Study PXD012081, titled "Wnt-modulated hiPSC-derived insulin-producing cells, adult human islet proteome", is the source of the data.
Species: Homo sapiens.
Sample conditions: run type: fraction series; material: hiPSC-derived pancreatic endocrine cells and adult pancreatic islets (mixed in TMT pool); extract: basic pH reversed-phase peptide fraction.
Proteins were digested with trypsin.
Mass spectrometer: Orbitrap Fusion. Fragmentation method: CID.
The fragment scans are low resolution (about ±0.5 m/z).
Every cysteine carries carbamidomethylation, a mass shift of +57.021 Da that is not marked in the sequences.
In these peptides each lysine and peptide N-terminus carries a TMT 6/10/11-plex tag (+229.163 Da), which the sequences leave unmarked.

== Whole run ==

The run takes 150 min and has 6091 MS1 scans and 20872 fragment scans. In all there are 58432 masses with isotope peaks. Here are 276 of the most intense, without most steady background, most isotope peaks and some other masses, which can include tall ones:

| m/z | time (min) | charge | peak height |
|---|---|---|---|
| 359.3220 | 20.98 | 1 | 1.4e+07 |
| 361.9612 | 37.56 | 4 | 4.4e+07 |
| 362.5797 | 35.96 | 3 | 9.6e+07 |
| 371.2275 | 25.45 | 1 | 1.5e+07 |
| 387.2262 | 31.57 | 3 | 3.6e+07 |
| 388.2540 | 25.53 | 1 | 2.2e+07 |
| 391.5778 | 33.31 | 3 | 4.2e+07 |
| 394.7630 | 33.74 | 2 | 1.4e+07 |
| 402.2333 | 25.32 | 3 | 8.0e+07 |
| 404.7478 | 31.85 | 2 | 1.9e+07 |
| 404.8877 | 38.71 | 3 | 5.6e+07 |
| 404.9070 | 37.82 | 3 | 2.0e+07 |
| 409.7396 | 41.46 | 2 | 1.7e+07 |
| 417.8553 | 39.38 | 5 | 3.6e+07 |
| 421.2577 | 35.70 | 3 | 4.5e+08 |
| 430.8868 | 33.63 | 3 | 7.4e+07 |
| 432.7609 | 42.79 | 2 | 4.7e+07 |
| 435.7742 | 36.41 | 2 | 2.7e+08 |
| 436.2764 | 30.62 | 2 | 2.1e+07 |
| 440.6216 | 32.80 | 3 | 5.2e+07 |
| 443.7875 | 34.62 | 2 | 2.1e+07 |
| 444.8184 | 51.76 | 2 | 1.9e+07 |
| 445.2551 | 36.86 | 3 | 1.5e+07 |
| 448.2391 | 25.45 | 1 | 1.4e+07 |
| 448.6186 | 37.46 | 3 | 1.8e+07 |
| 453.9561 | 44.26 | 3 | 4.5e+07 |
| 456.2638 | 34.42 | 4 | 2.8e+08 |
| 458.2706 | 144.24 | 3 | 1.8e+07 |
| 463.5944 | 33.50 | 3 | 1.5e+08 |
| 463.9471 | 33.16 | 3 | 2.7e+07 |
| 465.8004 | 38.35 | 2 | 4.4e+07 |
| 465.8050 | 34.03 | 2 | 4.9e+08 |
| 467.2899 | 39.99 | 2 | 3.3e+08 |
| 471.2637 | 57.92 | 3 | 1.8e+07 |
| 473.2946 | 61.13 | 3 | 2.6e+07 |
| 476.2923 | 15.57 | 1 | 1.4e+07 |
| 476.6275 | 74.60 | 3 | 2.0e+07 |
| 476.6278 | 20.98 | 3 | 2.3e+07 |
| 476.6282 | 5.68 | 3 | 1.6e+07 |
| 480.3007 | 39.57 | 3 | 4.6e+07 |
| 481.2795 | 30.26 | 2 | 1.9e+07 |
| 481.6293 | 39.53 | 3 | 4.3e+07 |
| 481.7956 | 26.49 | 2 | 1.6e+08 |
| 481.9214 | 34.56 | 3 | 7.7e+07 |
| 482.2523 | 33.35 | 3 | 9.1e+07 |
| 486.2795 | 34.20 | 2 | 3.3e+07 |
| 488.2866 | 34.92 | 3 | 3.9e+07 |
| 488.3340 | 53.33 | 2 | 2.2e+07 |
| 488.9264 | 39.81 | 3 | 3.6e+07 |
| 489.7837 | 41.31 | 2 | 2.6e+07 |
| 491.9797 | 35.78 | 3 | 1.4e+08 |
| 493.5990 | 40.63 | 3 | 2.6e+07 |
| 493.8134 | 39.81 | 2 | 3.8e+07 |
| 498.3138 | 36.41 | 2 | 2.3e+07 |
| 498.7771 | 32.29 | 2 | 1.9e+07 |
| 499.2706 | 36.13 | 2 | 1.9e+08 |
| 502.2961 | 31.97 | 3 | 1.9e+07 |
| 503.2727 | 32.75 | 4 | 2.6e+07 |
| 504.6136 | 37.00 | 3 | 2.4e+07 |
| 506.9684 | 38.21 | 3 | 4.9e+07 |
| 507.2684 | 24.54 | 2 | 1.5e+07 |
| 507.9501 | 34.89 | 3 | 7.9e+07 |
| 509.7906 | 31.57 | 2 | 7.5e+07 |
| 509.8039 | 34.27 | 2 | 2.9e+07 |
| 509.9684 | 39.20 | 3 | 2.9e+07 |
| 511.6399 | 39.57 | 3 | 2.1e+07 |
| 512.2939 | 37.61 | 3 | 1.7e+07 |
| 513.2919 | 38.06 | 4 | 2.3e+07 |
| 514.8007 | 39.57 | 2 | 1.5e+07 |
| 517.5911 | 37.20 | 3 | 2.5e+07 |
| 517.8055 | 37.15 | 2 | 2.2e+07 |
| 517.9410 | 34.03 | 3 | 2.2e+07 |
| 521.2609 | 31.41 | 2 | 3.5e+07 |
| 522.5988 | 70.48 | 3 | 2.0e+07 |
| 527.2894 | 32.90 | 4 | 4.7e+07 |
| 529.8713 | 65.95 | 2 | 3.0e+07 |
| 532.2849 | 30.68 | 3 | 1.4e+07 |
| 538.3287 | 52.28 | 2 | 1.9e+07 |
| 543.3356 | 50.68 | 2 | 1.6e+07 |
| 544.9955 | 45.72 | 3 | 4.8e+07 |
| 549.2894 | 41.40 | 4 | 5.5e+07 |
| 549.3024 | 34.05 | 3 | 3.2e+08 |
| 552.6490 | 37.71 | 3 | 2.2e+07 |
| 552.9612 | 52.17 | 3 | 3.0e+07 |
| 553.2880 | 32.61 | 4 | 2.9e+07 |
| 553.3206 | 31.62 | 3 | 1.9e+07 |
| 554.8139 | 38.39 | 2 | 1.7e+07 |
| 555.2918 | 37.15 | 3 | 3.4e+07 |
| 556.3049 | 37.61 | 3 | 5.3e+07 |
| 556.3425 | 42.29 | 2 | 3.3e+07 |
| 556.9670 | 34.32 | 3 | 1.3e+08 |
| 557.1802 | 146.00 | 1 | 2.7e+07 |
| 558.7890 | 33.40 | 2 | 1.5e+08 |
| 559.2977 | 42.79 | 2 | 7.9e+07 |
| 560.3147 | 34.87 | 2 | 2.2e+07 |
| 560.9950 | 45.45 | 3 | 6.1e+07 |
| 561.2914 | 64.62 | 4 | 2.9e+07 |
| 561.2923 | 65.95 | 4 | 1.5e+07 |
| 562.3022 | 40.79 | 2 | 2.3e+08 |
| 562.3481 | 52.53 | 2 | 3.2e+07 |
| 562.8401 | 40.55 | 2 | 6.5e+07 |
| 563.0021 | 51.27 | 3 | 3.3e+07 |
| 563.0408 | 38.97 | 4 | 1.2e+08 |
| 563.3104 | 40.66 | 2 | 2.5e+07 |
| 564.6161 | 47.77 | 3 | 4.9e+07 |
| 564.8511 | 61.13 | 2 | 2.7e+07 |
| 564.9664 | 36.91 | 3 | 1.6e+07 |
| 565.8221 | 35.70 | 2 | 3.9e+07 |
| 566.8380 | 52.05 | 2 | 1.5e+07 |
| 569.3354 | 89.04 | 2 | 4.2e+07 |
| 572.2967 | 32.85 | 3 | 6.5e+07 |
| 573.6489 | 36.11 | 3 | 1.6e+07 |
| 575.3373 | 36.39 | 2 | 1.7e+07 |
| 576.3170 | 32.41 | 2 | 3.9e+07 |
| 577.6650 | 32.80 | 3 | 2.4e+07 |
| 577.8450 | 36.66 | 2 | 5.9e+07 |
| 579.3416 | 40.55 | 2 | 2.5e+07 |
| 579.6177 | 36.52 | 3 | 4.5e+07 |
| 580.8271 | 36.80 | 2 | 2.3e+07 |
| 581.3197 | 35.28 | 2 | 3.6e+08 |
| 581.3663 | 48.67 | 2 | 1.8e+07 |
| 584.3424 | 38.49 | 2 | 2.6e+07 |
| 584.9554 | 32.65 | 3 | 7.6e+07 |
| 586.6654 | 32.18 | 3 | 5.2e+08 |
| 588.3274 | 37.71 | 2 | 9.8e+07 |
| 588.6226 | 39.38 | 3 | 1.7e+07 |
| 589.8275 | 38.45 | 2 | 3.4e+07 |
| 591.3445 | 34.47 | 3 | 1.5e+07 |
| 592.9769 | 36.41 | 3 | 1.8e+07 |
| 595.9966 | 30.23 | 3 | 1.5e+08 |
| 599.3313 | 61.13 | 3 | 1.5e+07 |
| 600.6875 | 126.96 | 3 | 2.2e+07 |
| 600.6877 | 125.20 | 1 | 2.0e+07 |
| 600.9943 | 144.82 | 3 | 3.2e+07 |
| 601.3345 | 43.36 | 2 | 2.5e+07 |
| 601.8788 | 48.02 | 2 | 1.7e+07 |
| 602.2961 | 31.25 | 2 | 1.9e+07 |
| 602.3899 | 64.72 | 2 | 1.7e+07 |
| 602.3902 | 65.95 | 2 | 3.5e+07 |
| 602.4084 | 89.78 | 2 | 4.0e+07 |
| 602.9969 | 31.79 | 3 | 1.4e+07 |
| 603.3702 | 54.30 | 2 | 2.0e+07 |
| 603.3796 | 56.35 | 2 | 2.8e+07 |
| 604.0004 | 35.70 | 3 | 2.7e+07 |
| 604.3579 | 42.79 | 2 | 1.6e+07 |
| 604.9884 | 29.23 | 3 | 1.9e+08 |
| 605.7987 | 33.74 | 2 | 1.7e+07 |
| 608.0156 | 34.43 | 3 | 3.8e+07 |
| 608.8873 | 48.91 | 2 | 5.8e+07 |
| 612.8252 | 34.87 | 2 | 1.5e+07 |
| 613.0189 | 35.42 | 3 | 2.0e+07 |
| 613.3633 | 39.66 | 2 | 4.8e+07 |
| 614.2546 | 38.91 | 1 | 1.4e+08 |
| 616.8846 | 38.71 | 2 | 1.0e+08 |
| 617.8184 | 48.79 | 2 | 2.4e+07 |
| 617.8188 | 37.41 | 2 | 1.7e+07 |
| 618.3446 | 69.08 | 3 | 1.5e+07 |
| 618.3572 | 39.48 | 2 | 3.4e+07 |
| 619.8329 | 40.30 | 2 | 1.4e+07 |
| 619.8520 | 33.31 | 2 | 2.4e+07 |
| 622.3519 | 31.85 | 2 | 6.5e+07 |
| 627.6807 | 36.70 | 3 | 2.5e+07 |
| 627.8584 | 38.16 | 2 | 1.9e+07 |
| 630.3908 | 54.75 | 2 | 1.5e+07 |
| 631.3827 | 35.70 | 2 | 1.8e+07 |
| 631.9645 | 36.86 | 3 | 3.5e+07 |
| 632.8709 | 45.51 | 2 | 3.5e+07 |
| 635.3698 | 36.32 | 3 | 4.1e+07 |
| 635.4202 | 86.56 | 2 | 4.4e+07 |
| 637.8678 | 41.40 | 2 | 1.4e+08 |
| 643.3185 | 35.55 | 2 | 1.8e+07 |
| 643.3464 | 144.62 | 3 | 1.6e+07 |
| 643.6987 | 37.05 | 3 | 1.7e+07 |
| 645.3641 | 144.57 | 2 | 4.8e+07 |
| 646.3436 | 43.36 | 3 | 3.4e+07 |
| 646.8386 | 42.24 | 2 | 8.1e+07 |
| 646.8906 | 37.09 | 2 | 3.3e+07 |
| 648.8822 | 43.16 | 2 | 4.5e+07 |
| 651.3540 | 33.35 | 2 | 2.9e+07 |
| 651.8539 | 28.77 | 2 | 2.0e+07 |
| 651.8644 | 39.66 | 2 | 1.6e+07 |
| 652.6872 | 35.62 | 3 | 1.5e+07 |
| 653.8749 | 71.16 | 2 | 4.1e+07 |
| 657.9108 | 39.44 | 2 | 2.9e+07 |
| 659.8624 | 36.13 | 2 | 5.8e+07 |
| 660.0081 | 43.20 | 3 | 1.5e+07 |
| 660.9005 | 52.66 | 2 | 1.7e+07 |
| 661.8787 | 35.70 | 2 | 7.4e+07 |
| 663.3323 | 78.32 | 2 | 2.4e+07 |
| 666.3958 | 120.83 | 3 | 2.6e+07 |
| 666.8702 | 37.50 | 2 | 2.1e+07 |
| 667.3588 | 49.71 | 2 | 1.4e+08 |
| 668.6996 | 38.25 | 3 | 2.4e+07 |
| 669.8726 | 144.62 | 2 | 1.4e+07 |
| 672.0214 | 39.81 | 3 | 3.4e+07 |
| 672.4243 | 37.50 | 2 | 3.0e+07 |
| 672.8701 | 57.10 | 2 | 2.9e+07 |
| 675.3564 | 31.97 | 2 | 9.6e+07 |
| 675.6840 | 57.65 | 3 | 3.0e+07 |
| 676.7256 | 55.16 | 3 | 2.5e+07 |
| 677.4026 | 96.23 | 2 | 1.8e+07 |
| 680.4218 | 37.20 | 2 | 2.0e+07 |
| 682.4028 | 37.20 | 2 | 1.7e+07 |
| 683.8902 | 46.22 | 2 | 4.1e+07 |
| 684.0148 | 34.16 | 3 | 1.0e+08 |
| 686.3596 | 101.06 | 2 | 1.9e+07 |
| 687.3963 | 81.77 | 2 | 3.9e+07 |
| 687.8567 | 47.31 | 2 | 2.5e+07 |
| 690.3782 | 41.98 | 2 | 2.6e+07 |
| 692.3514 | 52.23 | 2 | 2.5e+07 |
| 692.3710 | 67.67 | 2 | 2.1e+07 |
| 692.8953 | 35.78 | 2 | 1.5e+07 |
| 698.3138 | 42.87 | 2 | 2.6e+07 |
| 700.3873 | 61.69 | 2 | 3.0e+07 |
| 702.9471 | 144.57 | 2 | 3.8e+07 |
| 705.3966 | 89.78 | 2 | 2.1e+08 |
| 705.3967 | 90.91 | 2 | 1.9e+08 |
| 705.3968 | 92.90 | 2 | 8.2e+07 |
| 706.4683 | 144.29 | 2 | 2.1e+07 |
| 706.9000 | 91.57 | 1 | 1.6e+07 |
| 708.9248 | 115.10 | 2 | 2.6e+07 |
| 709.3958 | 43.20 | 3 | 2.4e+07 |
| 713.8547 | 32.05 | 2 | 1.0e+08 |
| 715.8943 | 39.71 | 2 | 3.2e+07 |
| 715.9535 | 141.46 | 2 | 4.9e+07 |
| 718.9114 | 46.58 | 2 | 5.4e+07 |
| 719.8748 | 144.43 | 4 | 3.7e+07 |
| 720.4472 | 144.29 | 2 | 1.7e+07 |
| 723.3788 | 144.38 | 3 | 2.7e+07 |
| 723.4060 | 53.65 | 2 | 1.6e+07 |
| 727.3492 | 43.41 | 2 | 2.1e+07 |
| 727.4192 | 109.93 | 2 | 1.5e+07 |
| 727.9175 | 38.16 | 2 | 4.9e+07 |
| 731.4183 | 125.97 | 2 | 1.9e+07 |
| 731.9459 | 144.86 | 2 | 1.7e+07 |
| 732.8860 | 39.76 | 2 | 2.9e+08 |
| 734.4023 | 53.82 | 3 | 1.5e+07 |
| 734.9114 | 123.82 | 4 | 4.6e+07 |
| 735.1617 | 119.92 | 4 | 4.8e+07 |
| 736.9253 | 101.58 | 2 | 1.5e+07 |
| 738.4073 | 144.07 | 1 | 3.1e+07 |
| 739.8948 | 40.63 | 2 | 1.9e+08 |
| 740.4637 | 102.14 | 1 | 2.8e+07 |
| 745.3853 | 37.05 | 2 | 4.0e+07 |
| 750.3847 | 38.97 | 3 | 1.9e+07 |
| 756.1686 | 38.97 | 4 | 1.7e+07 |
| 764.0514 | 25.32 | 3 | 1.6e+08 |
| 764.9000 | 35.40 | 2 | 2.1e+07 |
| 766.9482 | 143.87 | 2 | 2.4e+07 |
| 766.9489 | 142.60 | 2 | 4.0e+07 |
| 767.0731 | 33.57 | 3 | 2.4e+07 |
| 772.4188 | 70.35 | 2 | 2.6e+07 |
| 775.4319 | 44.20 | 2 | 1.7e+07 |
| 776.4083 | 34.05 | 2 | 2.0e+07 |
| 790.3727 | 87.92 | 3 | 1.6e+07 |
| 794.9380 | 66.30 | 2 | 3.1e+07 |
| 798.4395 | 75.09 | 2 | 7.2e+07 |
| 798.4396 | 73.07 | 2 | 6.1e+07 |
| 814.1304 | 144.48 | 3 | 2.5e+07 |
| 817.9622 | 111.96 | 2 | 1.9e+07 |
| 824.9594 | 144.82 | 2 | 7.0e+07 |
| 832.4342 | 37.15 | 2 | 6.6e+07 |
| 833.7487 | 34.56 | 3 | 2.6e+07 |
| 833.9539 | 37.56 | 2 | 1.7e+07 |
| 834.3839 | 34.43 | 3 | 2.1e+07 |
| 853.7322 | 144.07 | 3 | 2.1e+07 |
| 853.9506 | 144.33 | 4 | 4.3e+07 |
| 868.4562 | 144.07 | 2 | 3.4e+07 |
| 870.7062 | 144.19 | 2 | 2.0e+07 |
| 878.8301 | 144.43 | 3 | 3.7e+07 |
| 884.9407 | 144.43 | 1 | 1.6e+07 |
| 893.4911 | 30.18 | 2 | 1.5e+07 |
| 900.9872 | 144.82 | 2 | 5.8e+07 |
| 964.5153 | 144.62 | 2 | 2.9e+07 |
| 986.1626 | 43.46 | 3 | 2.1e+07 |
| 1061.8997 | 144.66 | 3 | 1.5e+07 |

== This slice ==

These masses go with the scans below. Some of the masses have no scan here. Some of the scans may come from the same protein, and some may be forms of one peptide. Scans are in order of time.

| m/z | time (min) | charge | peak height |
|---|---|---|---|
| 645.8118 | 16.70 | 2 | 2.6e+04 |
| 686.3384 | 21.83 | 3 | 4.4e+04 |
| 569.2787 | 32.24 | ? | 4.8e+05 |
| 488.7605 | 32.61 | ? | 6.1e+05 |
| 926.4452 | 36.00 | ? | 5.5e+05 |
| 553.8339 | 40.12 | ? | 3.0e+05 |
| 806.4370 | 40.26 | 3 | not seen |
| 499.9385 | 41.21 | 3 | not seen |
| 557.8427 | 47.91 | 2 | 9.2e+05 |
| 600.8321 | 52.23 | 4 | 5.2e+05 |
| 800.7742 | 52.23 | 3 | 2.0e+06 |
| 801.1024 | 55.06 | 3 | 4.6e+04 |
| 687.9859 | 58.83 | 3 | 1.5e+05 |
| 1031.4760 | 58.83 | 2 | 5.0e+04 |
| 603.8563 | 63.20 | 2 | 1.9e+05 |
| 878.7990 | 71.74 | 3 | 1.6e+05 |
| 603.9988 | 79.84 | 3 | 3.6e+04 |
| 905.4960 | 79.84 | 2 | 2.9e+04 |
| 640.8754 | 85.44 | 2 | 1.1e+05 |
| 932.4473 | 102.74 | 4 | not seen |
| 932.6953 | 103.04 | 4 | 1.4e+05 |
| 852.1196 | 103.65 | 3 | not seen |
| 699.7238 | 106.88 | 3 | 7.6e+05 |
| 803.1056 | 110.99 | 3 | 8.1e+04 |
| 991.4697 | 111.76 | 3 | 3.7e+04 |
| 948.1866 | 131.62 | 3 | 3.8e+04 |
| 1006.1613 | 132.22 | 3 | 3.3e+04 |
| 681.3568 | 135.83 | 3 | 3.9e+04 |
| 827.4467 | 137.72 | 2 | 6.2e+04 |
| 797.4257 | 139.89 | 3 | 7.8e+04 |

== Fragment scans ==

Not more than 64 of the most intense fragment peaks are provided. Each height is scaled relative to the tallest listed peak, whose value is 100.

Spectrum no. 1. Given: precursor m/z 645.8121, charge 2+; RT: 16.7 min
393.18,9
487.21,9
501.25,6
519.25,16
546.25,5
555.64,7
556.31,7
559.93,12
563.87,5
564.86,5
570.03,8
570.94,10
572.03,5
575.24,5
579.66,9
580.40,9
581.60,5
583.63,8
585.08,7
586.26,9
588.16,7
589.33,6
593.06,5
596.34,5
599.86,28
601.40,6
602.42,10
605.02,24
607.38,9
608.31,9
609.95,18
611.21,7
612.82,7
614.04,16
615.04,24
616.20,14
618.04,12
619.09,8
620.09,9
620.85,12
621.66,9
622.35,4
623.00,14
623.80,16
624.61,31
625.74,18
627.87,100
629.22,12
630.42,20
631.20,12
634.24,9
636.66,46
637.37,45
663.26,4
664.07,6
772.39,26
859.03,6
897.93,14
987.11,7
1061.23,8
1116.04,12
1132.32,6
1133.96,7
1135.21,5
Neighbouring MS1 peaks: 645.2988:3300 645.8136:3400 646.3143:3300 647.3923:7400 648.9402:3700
Proposed sequence: YYSESQER
Confidence: 0.98
Runners-up: none
Matched peaks:
b1: 393.18
y4: 519.25
b2: 556.31
a3: 615.04
parent-H2O 2+: 636.66
b5: 859.03
b6: 987.11

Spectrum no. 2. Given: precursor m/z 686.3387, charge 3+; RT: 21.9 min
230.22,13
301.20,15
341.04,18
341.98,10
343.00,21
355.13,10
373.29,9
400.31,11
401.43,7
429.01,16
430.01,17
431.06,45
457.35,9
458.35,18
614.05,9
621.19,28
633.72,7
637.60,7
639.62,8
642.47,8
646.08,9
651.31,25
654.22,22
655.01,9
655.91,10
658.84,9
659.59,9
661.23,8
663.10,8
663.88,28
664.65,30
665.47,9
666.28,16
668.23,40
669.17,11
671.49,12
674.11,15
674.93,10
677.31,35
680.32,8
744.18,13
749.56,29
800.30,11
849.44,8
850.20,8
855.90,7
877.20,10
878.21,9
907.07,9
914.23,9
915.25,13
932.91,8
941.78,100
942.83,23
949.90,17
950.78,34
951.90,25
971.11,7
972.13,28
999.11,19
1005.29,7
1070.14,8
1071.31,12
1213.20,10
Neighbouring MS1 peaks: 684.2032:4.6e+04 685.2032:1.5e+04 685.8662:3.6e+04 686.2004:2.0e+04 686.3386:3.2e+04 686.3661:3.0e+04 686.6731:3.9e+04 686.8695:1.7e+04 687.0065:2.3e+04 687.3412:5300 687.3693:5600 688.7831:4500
Proposed sequence: EVYQQQQYGSGGRGN[+0.9840]R
Confidence: 0.95
Runners-up: none
Matched peaks:
b2: 458.35
b9-H2O 2+: 668.23
b9 2+: 677.31
b11 2+ or b4: 749.56
y14 2+: 800.30
a5: 849.44
y15 2+: 850.20
b13 2+: 855.90
b15-H2O 2+: 932.91
b15 2+: 941.78

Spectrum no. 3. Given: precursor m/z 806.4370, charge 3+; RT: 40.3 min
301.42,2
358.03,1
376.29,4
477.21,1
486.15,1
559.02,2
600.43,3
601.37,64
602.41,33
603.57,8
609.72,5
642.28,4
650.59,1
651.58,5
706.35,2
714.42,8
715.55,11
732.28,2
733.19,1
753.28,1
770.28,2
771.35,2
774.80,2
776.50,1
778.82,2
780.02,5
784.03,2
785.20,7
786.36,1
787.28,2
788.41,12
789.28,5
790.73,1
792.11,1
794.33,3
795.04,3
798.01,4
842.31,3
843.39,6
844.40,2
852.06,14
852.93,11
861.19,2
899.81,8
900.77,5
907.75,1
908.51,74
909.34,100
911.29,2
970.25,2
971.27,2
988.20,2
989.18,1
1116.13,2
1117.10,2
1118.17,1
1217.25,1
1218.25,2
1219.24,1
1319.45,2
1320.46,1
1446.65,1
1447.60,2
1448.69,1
Proposed sequence: VM[+15.9949]QQQ[+0.9840]QQTTQQQLPQK
Confidence: 0.55
Runners-up: VM[+15.9949]QQ[+0.9840]QQQTTQQQLPQK (0.15); VM[+15.9949]Q[+0.9840]QQQQTTQQQLPQK (0.10); VM[+15.9949]QQQQQ[+0.9840]TTQQQLPQK (0.05)
These differ only in where the modification sits.
Matched peaks under the best match:
y1: 376.29
y8 2+: 600.43
y3: 601.37
y3 isotope: 602.41
b8 2+: 609.72
y11 2+: 778.82
b11 2+: 788.41
y5: 842.31
b12 2+: 852.06
b13-H2O 2+: 899.81
b13 2+: 909.34
b10: 1447.60
b10 isotope: 1448.69

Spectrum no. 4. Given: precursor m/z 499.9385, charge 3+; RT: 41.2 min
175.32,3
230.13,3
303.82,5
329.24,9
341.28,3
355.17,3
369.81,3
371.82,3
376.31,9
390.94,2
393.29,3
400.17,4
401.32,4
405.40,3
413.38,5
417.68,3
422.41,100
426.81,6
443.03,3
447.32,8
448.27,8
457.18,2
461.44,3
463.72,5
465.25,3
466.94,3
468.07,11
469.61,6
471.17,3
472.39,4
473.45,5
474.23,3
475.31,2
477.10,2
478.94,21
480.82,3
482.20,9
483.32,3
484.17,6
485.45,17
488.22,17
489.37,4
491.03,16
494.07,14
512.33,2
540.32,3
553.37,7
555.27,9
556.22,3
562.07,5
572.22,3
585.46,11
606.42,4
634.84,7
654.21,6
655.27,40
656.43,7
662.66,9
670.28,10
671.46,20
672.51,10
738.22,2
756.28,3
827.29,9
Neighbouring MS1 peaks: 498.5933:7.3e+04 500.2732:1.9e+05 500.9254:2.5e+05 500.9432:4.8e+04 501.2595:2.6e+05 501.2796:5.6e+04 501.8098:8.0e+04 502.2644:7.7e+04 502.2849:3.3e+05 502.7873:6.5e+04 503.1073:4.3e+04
Proposed sequence: YFDTAVSRPGR
Confidence: 0.99
Runners-up: none
Matched peaks:
y3: 329.24
y7 2+: 371.82
b1: 393.29
y8 2+: 422.41
y4: 485.45
parent-H2O 3+: 494.07
a2: 512.33
b2: 540.32
y10 2+: 553.37
y5-NH3: 555.27
y5-NH3 isotope: 556.22
y5: 572.22
b8 2+: 585.46
b3: 655.27
b3 isotope: 656.43
b10 2+: 662.66
y6: 671.46
y6 isotope: 672.51
b4: 756.28
b5: 827.29

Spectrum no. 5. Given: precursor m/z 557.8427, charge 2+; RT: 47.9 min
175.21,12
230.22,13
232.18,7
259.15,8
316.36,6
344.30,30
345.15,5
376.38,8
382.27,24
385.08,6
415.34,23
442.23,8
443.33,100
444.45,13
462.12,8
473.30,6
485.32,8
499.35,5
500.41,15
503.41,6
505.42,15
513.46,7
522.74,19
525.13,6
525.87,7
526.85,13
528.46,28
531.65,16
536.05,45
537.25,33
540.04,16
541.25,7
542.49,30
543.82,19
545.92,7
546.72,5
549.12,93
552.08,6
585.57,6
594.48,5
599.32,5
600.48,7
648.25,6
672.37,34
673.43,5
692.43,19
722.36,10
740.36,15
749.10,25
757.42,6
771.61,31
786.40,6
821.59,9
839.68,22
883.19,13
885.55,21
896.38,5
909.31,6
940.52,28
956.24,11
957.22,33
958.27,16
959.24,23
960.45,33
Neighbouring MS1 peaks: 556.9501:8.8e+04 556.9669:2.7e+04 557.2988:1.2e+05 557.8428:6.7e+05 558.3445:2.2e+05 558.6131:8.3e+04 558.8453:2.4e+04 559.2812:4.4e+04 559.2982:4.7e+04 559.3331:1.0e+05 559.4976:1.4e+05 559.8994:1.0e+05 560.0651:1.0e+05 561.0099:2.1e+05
Proposed sequence: NVIPSVTR
Confidence: 0.99
Runners-up: none
Matched peaks:
y1: 175.21
y2-NH3: 259.15
a1: 316.36
b1: 344.30
a2: 415.34
b2: 443.33
b2 isotope: 444.45
a3: 528.46
parent-H2O 2+: 549.12
y6: 672.37
y6 isotope: 673.43
b5-H2O: 722.36
b5: 740.36
y7: 771.61
b6-H2O: 821.59
b6: 839.68
b7: 940.52

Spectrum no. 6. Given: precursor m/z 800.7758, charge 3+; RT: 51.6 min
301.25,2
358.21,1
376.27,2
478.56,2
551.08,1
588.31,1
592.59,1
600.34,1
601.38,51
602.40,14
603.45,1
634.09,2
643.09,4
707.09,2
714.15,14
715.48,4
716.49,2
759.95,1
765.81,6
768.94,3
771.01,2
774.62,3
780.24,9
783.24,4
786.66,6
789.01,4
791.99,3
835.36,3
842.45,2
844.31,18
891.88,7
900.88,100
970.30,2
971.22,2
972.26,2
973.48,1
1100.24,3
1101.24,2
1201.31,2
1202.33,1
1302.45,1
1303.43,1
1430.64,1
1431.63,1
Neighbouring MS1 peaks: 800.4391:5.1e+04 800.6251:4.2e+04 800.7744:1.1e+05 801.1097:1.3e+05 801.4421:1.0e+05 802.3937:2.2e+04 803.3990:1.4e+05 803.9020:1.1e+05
Proposed sequence: VMQQQQQTTQQQLPQK
Confidence: 0.99
Runners-up: none
Matched peaks:
y1: 376.27
b8 2+ or y3: 601.38
y4: 714.15
b11 2+: 780.24
y5: 842.45
b5: 844.31
b13 2+: 900.88
y6: 970.30
y6 isotope: 971.22
b6: 972.26
b7: 1100.24
b7 isotope: 1101.24
b9: 1302.45

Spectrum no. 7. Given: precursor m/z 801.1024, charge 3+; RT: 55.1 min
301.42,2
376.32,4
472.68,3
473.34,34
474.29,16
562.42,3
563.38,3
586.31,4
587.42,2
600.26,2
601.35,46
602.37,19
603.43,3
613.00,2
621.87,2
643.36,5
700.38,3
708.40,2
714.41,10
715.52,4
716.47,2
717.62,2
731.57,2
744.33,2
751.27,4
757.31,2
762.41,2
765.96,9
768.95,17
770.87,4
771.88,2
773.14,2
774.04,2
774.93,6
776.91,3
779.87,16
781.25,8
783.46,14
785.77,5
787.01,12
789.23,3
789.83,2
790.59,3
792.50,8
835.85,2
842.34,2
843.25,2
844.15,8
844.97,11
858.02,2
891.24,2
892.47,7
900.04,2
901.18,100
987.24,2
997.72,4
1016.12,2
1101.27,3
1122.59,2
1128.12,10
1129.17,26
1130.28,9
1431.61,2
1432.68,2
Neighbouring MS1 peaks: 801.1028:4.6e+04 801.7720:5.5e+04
Proposed sequence: VMQQ[+0.9840]QQQTTQQQLPQK
Confidence: 0.40
Runners-up: VMQ[+0.9840]QQQQTTQQQLPQK (0.30); VMQQQ[+0.9840]QQTTQQQLPQK (0.10); VMQQQQQ[+0.9840]TTQQQLPQK (0.05)
These differ only in where the modification sits.
Matched peaks under the best match:
y1: 376.32
y8 2+: 600.26
y3: 601.35
y3 isotope: 602.37
b9-H2O 2+: 643.36
b4-NH3: 700.38
y4: 714.41
y4 isotope: 715.52
y5: 842.34
b12 2+: 844.15
b13 2+: 901.18
b10: 1431.61
b10 isotope: 1432.68

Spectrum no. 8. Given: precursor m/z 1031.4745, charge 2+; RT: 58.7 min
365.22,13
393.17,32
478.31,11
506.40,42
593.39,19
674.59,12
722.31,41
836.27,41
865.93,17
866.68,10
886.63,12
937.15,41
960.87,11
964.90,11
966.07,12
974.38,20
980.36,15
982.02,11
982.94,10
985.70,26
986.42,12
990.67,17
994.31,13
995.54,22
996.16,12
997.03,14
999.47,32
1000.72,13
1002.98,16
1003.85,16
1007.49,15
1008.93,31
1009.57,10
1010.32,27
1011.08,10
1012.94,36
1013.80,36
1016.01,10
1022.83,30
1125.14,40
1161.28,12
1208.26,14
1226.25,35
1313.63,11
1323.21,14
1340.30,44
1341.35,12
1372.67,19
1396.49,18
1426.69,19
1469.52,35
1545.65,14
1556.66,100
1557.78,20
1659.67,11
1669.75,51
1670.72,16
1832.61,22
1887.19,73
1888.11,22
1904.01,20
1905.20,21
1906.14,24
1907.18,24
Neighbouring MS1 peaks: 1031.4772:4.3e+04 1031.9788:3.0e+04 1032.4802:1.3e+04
Proposed sequence: YISENCETSTMNIDR
Confidence: 0.99
Runners-up: none
Matched peaks:
a1: 365.22
b1: 393.17
a2: 478.31
b2: 506.40
b3: 593.39
b4: 722.31
y7 or b5: 836.27
y8: 937.15
b6: 996.16
y10: 1226.25
b9: 1313.63
y11: 1340.30
y11 isotope: 1341.35
b10-H2O: 1396.49
y12: 1469.52
b11: 1545.65
y13: 1556.66
y13 isotope: 1557.78
b12: 1659.67
y14: 1669.75
y14 isotope: 1670.72

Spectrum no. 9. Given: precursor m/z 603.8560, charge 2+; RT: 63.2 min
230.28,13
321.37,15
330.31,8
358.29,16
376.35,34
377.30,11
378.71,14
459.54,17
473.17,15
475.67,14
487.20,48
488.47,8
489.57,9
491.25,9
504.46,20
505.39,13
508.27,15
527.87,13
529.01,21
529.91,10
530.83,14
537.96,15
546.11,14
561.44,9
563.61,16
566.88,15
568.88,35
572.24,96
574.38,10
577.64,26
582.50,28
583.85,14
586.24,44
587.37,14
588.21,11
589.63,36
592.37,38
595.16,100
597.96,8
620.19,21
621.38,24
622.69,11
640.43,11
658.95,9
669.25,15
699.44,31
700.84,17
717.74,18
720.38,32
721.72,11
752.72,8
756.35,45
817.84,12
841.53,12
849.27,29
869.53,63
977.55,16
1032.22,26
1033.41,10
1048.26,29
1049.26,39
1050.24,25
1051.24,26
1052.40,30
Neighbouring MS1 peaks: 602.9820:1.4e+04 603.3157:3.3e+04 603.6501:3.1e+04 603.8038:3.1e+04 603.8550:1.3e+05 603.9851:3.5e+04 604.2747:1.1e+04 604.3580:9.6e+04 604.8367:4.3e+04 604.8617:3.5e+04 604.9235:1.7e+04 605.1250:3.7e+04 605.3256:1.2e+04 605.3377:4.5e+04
Proposed sequence: QEVLGLYR
Confidence: 0.99
Runners-up: none
Matched peaks:
a1: 330.31
b1: 358.29
b2: 487.20
y4-NH3: 491.25
y4: 508.27
b3: 586.24
b3 isotope: 587.37
parent-H2O 2+: 595.16
y5: 621.38
b4: 699.44
y6: 720.38
b5: 756.35
y7: 849.27
b6: 869.53

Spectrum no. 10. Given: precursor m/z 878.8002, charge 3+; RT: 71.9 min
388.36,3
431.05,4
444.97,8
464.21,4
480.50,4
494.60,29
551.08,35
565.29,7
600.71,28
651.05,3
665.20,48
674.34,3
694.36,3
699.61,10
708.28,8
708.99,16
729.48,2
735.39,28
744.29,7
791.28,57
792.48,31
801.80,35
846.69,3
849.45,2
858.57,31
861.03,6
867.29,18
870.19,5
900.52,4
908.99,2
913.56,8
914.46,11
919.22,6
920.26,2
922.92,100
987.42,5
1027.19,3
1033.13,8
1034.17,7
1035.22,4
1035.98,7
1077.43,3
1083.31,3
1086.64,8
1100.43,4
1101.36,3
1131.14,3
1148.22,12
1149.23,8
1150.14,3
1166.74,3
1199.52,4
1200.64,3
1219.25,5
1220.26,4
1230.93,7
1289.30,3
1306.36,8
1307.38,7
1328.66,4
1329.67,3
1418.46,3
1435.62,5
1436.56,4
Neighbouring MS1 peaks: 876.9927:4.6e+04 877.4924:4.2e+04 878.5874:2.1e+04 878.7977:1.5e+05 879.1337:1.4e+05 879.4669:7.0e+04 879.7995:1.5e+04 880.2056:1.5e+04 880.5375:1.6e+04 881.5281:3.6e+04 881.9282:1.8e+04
Proposed sequence: KTSLVIVESADNQPETCER
Confidence: 0.99
Runners-up: none
Matched peaks:
b4 2+: 444.97
y3: 464.21
b5 2+: 494.60
b6 2+: 551.08
b7 2+: 600.71
b8 2+: 665.20
b9 2+: 708.28
b10-NH3 2+ or b10-H2O 2+: 735.39
y6: 791.28
b11 2+: 801.80
b12 2+: 858.57
y7: 919.22
y7 isotope: 920.26
b13 2+: 922.92
b5: 987.42
y8: 1033.13
y8 isotope: 1034.17
y9: 1148.22
y9 isotope: 1149.23
y10: 1219.25
y10 isotope: 1220.26
y11: 1306.36
y11 isotope: 1307.38
b8: 1328.66
b8 isotope: 1329.67
y12: 1435.62
y12 isotope: 1436.56

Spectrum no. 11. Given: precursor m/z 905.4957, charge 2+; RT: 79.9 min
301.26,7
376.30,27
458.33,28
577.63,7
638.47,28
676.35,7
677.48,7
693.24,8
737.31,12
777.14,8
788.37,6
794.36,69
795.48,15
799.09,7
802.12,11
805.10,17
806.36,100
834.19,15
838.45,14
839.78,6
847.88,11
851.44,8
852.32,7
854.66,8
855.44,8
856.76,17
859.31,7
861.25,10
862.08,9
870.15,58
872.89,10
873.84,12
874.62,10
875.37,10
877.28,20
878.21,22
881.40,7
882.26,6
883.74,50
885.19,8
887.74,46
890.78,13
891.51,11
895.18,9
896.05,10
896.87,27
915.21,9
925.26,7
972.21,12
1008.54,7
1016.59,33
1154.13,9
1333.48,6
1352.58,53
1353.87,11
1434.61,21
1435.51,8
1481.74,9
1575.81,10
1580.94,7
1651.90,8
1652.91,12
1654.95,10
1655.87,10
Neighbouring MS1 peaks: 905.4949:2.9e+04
Proposed sequence: VEPCSLTPGYTK
Confidence: 0.99
Runners-up: none
Matched peaks:
a1: 301.26
y1: 376.30
b2: 458.33
y5: 794.36
y5 isotope: 795.48
b5: 802.12
b6: 915.21
y7: 1008.54
b7: 1016.59
b10: 1333.48
y10: 1352.58
b11: 1434.61
b11 isotope: 1435.51
y11: 1481.74

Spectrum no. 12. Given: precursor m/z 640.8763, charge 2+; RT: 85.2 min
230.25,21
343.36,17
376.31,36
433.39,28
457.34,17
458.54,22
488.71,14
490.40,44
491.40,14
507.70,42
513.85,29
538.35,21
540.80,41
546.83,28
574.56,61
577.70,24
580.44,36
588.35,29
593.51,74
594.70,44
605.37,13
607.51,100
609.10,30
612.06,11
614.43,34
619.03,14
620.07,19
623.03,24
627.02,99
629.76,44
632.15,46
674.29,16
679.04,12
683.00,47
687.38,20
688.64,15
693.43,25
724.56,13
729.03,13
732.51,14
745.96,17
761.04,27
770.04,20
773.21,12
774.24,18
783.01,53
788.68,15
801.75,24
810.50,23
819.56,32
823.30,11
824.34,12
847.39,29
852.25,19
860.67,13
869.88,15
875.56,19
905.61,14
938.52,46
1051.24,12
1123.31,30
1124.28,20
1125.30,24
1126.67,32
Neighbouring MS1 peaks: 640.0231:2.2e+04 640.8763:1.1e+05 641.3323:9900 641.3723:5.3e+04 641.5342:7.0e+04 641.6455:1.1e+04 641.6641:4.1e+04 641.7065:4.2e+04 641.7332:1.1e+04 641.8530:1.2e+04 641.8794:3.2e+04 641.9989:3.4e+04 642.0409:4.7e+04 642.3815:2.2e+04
Proposed sequence: INMVSMK
Confidence: 0.99
Runners-up: none
Matched peaks:
b1: 343.36
y1: 376.31
b2: 457.34
b3: 588.35
parent-H2O 2+: 632.15
b4: 687.38
y4: 693.43
y5: 824.34
b6: 905.61
y6: 938.52

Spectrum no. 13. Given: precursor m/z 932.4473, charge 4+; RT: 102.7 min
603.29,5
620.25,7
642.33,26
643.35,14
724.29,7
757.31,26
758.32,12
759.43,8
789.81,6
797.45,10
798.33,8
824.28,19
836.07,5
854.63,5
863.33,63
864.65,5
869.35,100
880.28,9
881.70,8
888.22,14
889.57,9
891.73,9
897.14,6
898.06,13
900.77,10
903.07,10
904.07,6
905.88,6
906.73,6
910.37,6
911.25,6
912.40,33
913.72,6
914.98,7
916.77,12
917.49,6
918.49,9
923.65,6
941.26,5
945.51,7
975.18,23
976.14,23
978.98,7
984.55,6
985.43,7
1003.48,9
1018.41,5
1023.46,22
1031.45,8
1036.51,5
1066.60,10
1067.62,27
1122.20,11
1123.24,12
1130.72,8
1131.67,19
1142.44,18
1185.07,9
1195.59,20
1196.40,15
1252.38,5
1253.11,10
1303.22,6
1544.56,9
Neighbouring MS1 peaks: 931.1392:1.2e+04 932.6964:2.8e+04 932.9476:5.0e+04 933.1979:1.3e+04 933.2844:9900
Proposed sequence: AGVYPEKDQAENEDGAQENTFSMDPQLER
Confidence: 0.99
Runners-up: none
Matched peaks:
b4: 620.25
y5: 642.33
y5 isotope: 643.35
y6: 757.31
y6 isotope: 758.32
y14-H2O 2+ or b11 2+: 824.28
y7: 888.22
y16-H2O 2+: 910.37
b13 2+: 945.51
y8: 975.18
b14 2+: 1003.48
b15 2+: 1031.45
y25 3+: 1036.51
y9 or b17-H2O 2+: 1122.20
b17 2+: 1130.72
b18 2+: 1195.59
b19 2+: 1252.38
b20 2+: 1303.22

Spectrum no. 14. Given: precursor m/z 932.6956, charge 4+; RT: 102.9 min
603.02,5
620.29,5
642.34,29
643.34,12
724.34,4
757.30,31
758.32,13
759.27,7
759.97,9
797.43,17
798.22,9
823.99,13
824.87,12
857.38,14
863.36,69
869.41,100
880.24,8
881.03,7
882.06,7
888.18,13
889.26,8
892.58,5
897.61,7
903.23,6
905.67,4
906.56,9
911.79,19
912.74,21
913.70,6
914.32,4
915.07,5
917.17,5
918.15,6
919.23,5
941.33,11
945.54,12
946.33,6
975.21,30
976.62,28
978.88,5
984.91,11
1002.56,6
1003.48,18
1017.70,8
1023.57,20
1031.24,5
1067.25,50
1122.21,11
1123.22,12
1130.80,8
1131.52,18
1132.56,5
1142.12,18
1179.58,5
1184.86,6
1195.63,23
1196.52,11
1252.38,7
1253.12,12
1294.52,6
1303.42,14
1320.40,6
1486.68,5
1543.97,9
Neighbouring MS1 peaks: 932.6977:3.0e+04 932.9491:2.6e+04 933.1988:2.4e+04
Proposed sequence: AGVYPEKDQAENEDGAQENTFSMDPQLER as its M+1 isotope
Confidence: 0.75
Runners-up: AGVYPEKDQAENEDGAQEN[+0.9840]TFSMDPQLER (0.05)
Matched peaks under the best match:
b4: 620.29
y5: 642.34
y5 isotope: 643.34
y6: 757.30
y6 isotope: 758.32
b11 2+: 823.99
y7: 888.18
y7 isotope: 889.26
b13 2+: 945.54
y8: 975.21
b14 2+: 1003.48
b16 2+: 1067.25
y9 or b17-H2O 2+: 1122.21
b17 2+: 1131.52
b18 2+: 1195.63
b19 2+: 1252.38
b20 2+: 1303.42
y11-NH3: 1320.40

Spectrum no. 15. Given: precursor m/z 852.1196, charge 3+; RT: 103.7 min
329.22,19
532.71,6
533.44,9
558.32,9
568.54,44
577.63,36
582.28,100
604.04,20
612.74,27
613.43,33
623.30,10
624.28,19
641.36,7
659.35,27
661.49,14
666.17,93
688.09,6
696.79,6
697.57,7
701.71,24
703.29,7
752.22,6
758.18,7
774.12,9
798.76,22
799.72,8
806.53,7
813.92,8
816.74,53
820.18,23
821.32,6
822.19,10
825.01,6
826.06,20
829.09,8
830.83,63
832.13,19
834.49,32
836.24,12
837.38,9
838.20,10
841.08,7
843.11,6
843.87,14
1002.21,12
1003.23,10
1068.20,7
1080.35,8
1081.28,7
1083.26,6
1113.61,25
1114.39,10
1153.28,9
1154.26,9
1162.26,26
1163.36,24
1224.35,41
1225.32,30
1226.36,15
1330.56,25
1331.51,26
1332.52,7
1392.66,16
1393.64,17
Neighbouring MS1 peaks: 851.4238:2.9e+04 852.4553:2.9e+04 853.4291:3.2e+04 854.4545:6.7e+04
Proposed sequence: GDGVTPPAGTAAPAPPPLSQDVPGR
Confidence: 0.90
Runners-up: none
Matched peaks:
y3: 329.22
y10 2+: 533.44
b4: 558.32
b12 2+: 612.74
b5-H2O: 641.36
b5: 659.35
b13 2+: 661.49
y13 2+: 666.17
b14 2+: 696.79
y14 2+: 701.71
y7: 758.18
b22 2+: 1113.61
b11 or b23-H2O 2+: 1153.28
b23 2+ or y11: 1162.26
b12: 1224.35
b12 isotope: 1225.32
y13: 1330.56
y13 isotope: 1331.51
b14: 1392.66

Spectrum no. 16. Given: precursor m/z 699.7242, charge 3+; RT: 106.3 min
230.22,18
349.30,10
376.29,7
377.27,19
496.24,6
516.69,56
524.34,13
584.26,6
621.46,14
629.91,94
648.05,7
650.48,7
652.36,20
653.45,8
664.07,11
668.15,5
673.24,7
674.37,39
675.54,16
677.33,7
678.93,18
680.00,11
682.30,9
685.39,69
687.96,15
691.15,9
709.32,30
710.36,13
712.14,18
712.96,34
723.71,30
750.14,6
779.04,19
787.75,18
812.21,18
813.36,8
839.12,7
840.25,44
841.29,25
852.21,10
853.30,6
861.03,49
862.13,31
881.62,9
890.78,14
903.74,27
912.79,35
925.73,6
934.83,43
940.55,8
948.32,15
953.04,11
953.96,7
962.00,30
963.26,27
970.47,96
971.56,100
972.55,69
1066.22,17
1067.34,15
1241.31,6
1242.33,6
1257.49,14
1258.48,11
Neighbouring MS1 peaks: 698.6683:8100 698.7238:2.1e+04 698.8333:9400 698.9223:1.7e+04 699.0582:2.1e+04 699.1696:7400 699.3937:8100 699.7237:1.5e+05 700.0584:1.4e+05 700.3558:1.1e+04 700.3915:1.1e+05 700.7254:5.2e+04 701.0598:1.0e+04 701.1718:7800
Proposed sequence: FFQGMPEKPTTTVR
Confidence: 0.99
Runners-up: none
Matched peaks:
a1: 349.30
b1: 377.27
a2: 496.24
y7 2+: 516.69
b2: 524.34
b3: 652.36
b3 isotope: 653.45
y6: 674.37
y6 isotope: 675.54
b4: 709.32
b4 isotope: 710.36
y11 2+: 723.71
y12 2+: 787.75
y13 2+: 861.03
b12 2+: 912.79
b13-H2O 2+: 953.04
b13 2+: 962.00

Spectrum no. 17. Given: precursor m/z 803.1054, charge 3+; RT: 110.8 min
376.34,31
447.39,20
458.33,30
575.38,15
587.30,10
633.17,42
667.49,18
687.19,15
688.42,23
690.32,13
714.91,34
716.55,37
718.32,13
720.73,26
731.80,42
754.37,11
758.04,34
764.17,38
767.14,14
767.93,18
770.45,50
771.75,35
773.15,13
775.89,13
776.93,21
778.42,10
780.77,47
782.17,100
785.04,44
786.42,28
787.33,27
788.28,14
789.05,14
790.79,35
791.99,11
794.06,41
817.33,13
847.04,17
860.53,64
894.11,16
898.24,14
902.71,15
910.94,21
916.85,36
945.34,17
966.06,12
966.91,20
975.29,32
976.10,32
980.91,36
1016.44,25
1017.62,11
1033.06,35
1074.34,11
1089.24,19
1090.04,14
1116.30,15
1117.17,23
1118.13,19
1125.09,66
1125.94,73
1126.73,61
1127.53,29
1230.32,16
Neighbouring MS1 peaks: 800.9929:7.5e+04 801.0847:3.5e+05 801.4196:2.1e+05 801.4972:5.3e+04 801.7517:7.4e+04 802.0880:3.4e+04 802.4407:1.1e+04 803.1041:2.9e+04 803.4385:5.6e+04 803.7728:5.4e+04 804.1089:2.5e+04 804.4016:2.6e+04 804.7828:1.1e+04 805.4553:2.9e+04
Proposed sequence: IDEMEEKEQELQAK
Confidence: 0.99
Runners-up: none
Matched peaks:
y1: 376.34
y2: 447.39
b2: 458.33
y3: 575.38
b3: 587.30
b7 2+: 667.49
y4: 688.42
y8 2+: 716.55
b4: 718.32
b8 2+: 731.80
y9 2+: 780.77
y5: 817.33
b10 2+: 860.53
y11 2+: 910.94
b11 2+: 916.85
b12 2+: 980.91
b13 2+: 1016.44
y13 2+: 1033.06

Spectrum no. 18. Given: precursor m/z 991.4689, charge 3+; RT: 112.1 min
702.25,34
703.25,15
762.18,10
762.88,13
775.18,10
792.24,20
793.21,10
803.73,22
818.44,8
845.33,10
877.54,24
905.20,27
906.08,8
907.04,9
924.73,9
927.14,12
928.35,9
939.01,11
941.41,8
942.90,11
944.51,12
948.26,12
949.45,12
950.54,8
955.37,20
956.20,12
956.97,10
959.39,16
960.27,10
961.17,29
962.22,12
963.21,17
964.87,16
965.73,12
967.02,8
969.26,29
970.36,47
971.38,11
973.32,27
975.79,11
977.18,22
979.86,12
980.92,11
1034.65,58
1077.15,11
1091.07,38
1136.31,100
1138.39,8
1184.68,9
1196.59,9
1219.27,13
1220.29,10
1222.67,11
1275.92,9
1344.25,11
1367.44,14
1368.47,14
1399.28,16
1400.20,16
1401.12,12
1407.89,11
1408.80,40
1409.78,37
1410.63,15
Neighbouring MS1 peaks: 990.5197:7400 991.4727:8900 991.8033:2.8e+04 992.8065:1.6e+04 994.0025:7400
Proposed sequence: GVSNDTSSLETERGFEELPLCSCR
Confidence: 0.99
Runners-up: none
Matched peaks:
b5: 702.25
b5 isotope: 703.25
y12 2+: 762.18
y6: 792.24
y6 isotope: 793.21
y14 2+: 877.54
y7 or b15 2+: 905.20
b8-H2O: 959.39
b8-H2O isotope: 960.27
b16 2+: 970.36
b17 2+: 1034.65
b18 2+: 1091.07
y19 2+: 1136.31
b21 2+: 1275.92
y11: 1367.44
y11 isotope: 1368.47

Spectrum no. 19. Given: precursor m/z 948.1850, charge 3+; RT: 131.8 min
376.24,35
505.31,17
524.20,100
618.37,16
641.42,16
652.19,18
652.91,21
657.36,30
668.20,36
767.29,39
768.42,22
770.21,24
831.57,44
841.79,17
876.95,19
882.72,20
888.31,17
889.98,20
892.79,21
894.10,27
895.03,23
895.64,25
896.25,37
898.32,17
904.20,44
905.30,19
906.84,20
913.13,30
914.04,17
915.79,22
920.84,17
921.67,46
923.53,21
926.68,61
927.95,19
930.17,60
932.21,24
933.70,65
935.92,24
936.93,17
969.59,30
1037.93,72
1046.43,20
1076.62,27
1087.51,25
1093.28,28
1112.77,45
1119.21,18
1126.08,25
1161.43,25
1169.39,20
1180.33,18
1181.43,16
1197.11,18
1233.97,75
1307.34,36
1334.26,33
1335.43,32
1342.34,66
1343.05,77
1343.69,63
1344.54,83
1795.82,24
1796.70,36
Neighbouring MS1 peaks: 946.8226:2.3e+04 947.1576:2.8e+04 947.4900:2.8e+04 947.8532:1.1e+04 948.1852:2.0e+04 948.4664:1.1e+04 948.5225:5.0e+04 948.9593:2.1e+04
Proposed sequence: GYAFVHFETQEAADKAIEK as its M+1 isotope
Confidence: 0.99
Runners-up: none
Matched peaks:
y1: 376.24
y2: 505.31
y3: 618.37
b9 2+: 641.42
y8 2+: 652.19
b4: 668.20
b5: 767.29
b5 isotope: 768.42
b11 2+: 770.21
y11 2+: 831.57
y12 2+: 896.25
b14 2+: 898.32
b6: 904.20
b6 isotope: 905.30
y13 2+: 969.59
y14 2+: 1037.93
y5: 1046.43
y15 2+: 1087.51
b16 2+: 1112.77
y6 or y16 2+: 1161.43
b17 2+: 1169.39
b8: 1180.33
b8 isotope: 1181.43
y17 2+: 1197.11
b18 2+: 1233.97
b14: 1795.82

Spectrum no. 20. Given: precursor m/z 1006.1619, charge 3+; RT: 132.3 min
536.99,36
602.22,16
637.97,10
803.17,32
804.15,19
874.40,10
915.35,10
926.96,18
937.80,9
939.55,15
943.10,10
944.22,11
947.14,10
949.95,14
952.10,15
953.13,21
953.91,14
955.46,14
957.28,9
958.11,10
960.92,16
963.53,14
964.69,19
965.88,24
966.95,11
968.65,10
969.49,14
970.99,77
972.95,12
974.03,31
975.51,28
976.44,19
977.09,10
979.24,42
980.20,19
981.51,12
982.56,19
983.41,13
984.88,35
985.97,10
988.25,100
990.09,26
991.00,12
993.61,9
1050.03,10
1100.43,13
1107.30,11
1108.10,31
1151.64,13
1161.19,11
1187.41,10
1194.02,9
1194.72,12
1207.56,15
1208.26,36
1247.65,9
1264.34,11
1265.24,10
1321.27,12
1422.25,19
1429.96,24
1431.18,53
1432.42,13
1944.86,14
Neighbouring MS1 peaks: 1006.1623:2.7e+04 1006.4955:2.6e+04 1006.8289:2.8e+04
Proposed sequence: EEAEDVSSYLCTESDKIPMAQR
Confidence: 0.90
Runners-up: none
Matched peaks:
y7 2+: 536.99
y5: 602.22
y9 2+: 637.97
b5: 803.17
b5 isotope: 804.15
a6: 874.40
b14 2+: 915.35
y14 2+: 970.99
b15 2+: 972.95
b16 2+: 1151.64
b17 2+: 1208.26
b18-H2O 2+: 1247.65
b15: 1944.86

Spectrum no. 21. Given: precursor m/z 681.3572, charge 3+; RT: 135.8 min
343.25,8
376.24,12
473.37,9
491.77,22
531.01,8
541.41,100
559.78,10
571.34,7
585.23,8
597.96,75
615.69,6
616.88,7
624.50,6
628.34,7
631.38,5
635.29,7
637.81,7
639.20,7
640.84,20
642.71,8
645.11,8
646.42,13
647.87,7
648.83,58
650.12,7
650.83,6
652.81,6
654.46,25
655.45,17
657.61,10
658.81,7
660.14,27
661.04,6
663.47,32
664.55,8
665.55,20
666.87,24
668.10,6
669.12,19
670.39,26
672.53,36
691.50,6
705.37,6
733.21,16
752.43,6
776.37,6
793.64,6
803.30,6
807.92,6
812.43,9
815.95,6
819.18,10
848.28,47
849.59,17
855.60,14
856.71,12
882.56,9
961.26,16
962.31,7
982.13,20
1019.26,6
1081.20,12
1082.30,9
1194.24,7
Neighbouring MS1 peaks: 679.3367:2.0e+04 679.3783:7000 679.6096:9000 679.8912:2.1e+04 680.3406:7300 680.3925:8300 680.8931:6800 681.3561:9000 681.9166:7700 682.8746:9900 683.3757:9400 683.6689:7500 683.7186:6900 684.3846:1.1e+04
Proposed sequence: FQAEGGYVLYPQIGDR
Confidence: 0.90
Runners-up: none
Matched peaks:
y6 2+: 343.25
b8 2+: 541.41
b9 2+: 597.96
y11 2+: 640.84
y12-H2O 2+: 660.14
y12 2+: 669.12
b10-H2O 2+: 670.39
b6: 819.18
y7 or b13 2+: 848.28
y8: 961.26
y8 isotope: 962.31
b7: 982.13
b8: 1081.20
b8 isotope: 1082.30
b9: 1194.24

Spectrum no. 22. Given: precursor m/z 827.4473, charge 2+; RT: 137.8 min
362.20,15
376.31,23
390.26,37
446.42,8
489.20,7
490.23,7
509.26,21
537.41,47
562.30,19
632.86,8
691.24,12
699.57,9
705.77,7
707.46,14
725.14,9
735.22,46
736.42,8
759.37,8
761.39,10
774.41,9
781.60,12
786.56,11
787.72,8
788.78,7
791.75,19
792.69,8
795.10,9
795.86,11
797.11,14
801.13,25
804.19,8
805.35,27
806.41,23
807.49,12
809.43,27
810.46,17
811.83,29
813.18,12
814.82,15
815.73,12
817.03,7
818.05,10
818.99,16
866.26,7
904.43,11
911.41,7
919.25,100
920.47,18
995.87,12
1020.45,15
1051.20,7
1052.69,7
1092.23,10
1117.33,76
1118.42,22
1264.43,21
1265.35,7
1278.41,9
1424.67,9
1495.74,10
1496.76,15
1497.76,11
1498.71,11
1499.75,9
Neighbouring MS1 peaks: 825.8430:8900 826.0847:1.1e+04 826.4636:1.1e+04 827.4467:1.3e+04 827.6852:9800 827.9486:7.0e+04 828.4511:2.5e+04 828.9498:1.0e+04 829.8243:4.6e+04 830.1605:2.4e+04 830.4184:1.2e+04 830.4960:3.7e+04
Proposed sequence: CFPTPPYWK
Confidence: 0.99
Runners-up: none
Matched peaks:
a1: 362.20
y1: 376.31
b1: 390.26
a2: 509.26
b2: 537.41
y2: 562.30
y8 2+: 632.86
y3: 725.14
b4: 735.22
b4 isotope: 736.42
y4-NH3: 805.35
b6-H2O: 911.41
y5: 919.25
y6: 1020.45
y7: 1117.33
y7 isotope: 1118.42
y8: 1264.43
y8 isotope: 1265.35
b8: 1278.41

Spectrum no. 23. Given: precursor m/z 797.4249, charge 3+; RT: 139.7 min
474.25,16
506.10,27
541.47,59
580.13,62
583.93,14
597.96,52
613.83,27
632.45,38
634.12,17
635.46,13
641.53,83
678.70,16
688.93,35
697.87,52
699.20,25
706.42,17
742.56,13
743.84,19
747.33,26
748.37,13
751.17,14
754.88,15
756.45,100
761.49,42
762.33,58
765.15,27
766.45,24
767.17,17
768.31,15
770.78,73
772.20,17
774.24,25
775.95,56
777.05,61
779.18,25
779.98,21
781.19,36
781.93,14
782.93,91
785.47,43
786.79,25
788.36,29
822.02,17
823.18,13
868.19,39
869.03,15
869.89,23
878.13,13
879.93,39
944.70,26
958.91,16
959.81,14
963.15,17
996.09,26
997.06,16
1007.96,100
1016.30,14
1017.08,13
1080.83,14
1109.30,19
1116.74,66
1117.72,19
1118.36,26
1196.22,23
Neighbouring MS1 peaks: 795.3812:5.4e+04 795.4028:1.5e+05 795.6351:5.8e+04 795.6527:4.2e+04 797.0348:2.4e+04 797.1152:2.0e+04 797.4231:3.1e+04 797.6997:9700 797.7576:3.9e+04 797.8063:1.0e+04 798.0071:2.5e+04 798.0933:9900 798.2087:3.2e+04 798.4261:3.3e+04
Proposed sequence: EKYMALSLQSFCPTTR
Confidence: 0.99
Runners-up: none
Matched peaks:
y4: 474.25
b5 2+: 541.47
b6 2+: 597.96
y5: 634.12
b7 2+: 641.53
b8 2+: 697.87
y13 2+: 756.45
b9 2+: 762.33
y6: 781.19
y7: 868.19
y7 isotope: 869.03
b12 2+: 958.91
y15 2+: 1016.30
y9: 1109.30

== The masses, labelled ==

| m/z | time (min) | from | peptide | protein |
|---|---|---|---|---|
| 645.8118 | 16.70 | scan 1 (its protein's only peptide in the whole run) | YYSESQER | TATDN2 (rests on one peptide) |
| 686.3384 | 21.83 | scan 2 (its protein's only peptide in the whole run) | EVYQQQQYGSGGRGN[+0.9840]R | HNRNPAB (rests on one peptide) |
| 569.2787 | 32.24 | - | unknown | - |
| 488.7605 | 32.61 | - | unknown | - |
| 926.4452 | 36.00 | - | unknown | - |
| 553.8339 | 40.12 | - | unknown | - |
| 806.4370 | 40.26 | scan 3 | VM[+15.9949]QQQ[+0.9840]QQTTQQQLPQK (site uncertain) | SF3A1 |
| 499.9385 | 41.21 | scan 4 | YFDTAVSRPGR | HLA-C |
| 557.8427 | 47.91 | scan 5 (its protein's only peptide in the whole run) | NVIPSVTR | MGME1 (rests on one peptide) |
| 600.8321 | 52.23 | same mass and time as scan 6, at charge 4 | VMQQQQQTTQQQLPQK | SF3A1 |
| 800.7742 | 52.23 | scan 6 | VMQQQQQTTQQQLPQK | SF3A1 |
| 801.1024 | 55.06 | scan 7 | VMQQ[+0.9840]QQQTTQQQLPQK (only a guess) | SF3A1, if the peptide is right |
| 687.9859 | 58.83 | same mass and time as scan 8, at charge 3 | YISENCETSTMNIDR | EHMT2 |
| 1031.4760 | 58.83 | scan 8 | YISENCETSTMNIDR | EHMT2 |
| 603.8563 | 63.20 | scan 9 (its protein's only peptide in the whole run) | QEVLGLYR | LYRM1 (rests on one peptide) |
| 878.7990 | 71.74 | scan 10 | KTSLVIVESADNQPETCER | ANK2 |
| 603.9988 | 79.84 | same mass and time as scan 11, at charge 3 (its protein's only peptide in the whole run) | VEPCSLTPGYTK | ELP4 (rests on one peptide) |
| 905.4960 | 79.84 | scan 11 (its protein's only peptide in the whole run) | VEPCSLTPGYTK | ELP4 (rests on one peptide) |
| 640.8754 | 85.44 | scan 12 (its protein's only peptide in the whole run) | INMVSMK | PANK1 (rests on one peptide) |
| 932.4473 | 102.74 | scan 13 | AGVYPEKDQAENEDGAQENTFSMDPQLER | DNM2 |
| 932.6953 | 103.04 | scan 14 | AGVYPEKDQAENEDGAQENTFSMDPQLER as its M+1 isotope (modification uncertain) | DNM2 |
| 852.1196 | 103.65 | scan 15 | GDGVTPPAGTAAPAPPPLSQDVPGR | EHMT2 |
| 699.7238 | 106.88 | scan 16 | FFQGMPEKPTTTVR | MSH2 |
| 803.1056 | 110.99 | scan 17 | IDEMEEKEQELQAK | SLMAP |
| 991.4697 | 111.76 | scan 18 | GVSNDTSSLETERGFEELPLCSCR | EHMT2 |
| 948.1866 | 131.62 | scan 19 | GYAFVHFETQEAADKAIEK as its M+1 isotope | PABPC4 |
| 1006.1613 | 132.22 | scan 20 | EEAEDVSSYLCTESDKIPMAQR | MAPK8IP3 |
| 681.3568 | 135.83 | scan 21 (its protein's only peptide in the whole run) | FQAEGGYVLYPQIGDR | EFNB3 (rests on one peptide) |
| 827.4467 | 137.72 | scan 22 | CFPTPPYWK | RALGAPB |
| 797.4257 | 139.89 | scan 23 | EKYMALSLQSFCPTTR | AMPD2 |

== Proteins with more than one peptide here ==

- Scans 8, 15 and 18: 3 peptides of Histone-lysine N-methyltransferase EHMT2 (EHMT2, Q96KQ7). These scans cover residues 406-429, 551-575 and 952-966 of its 1210 residues.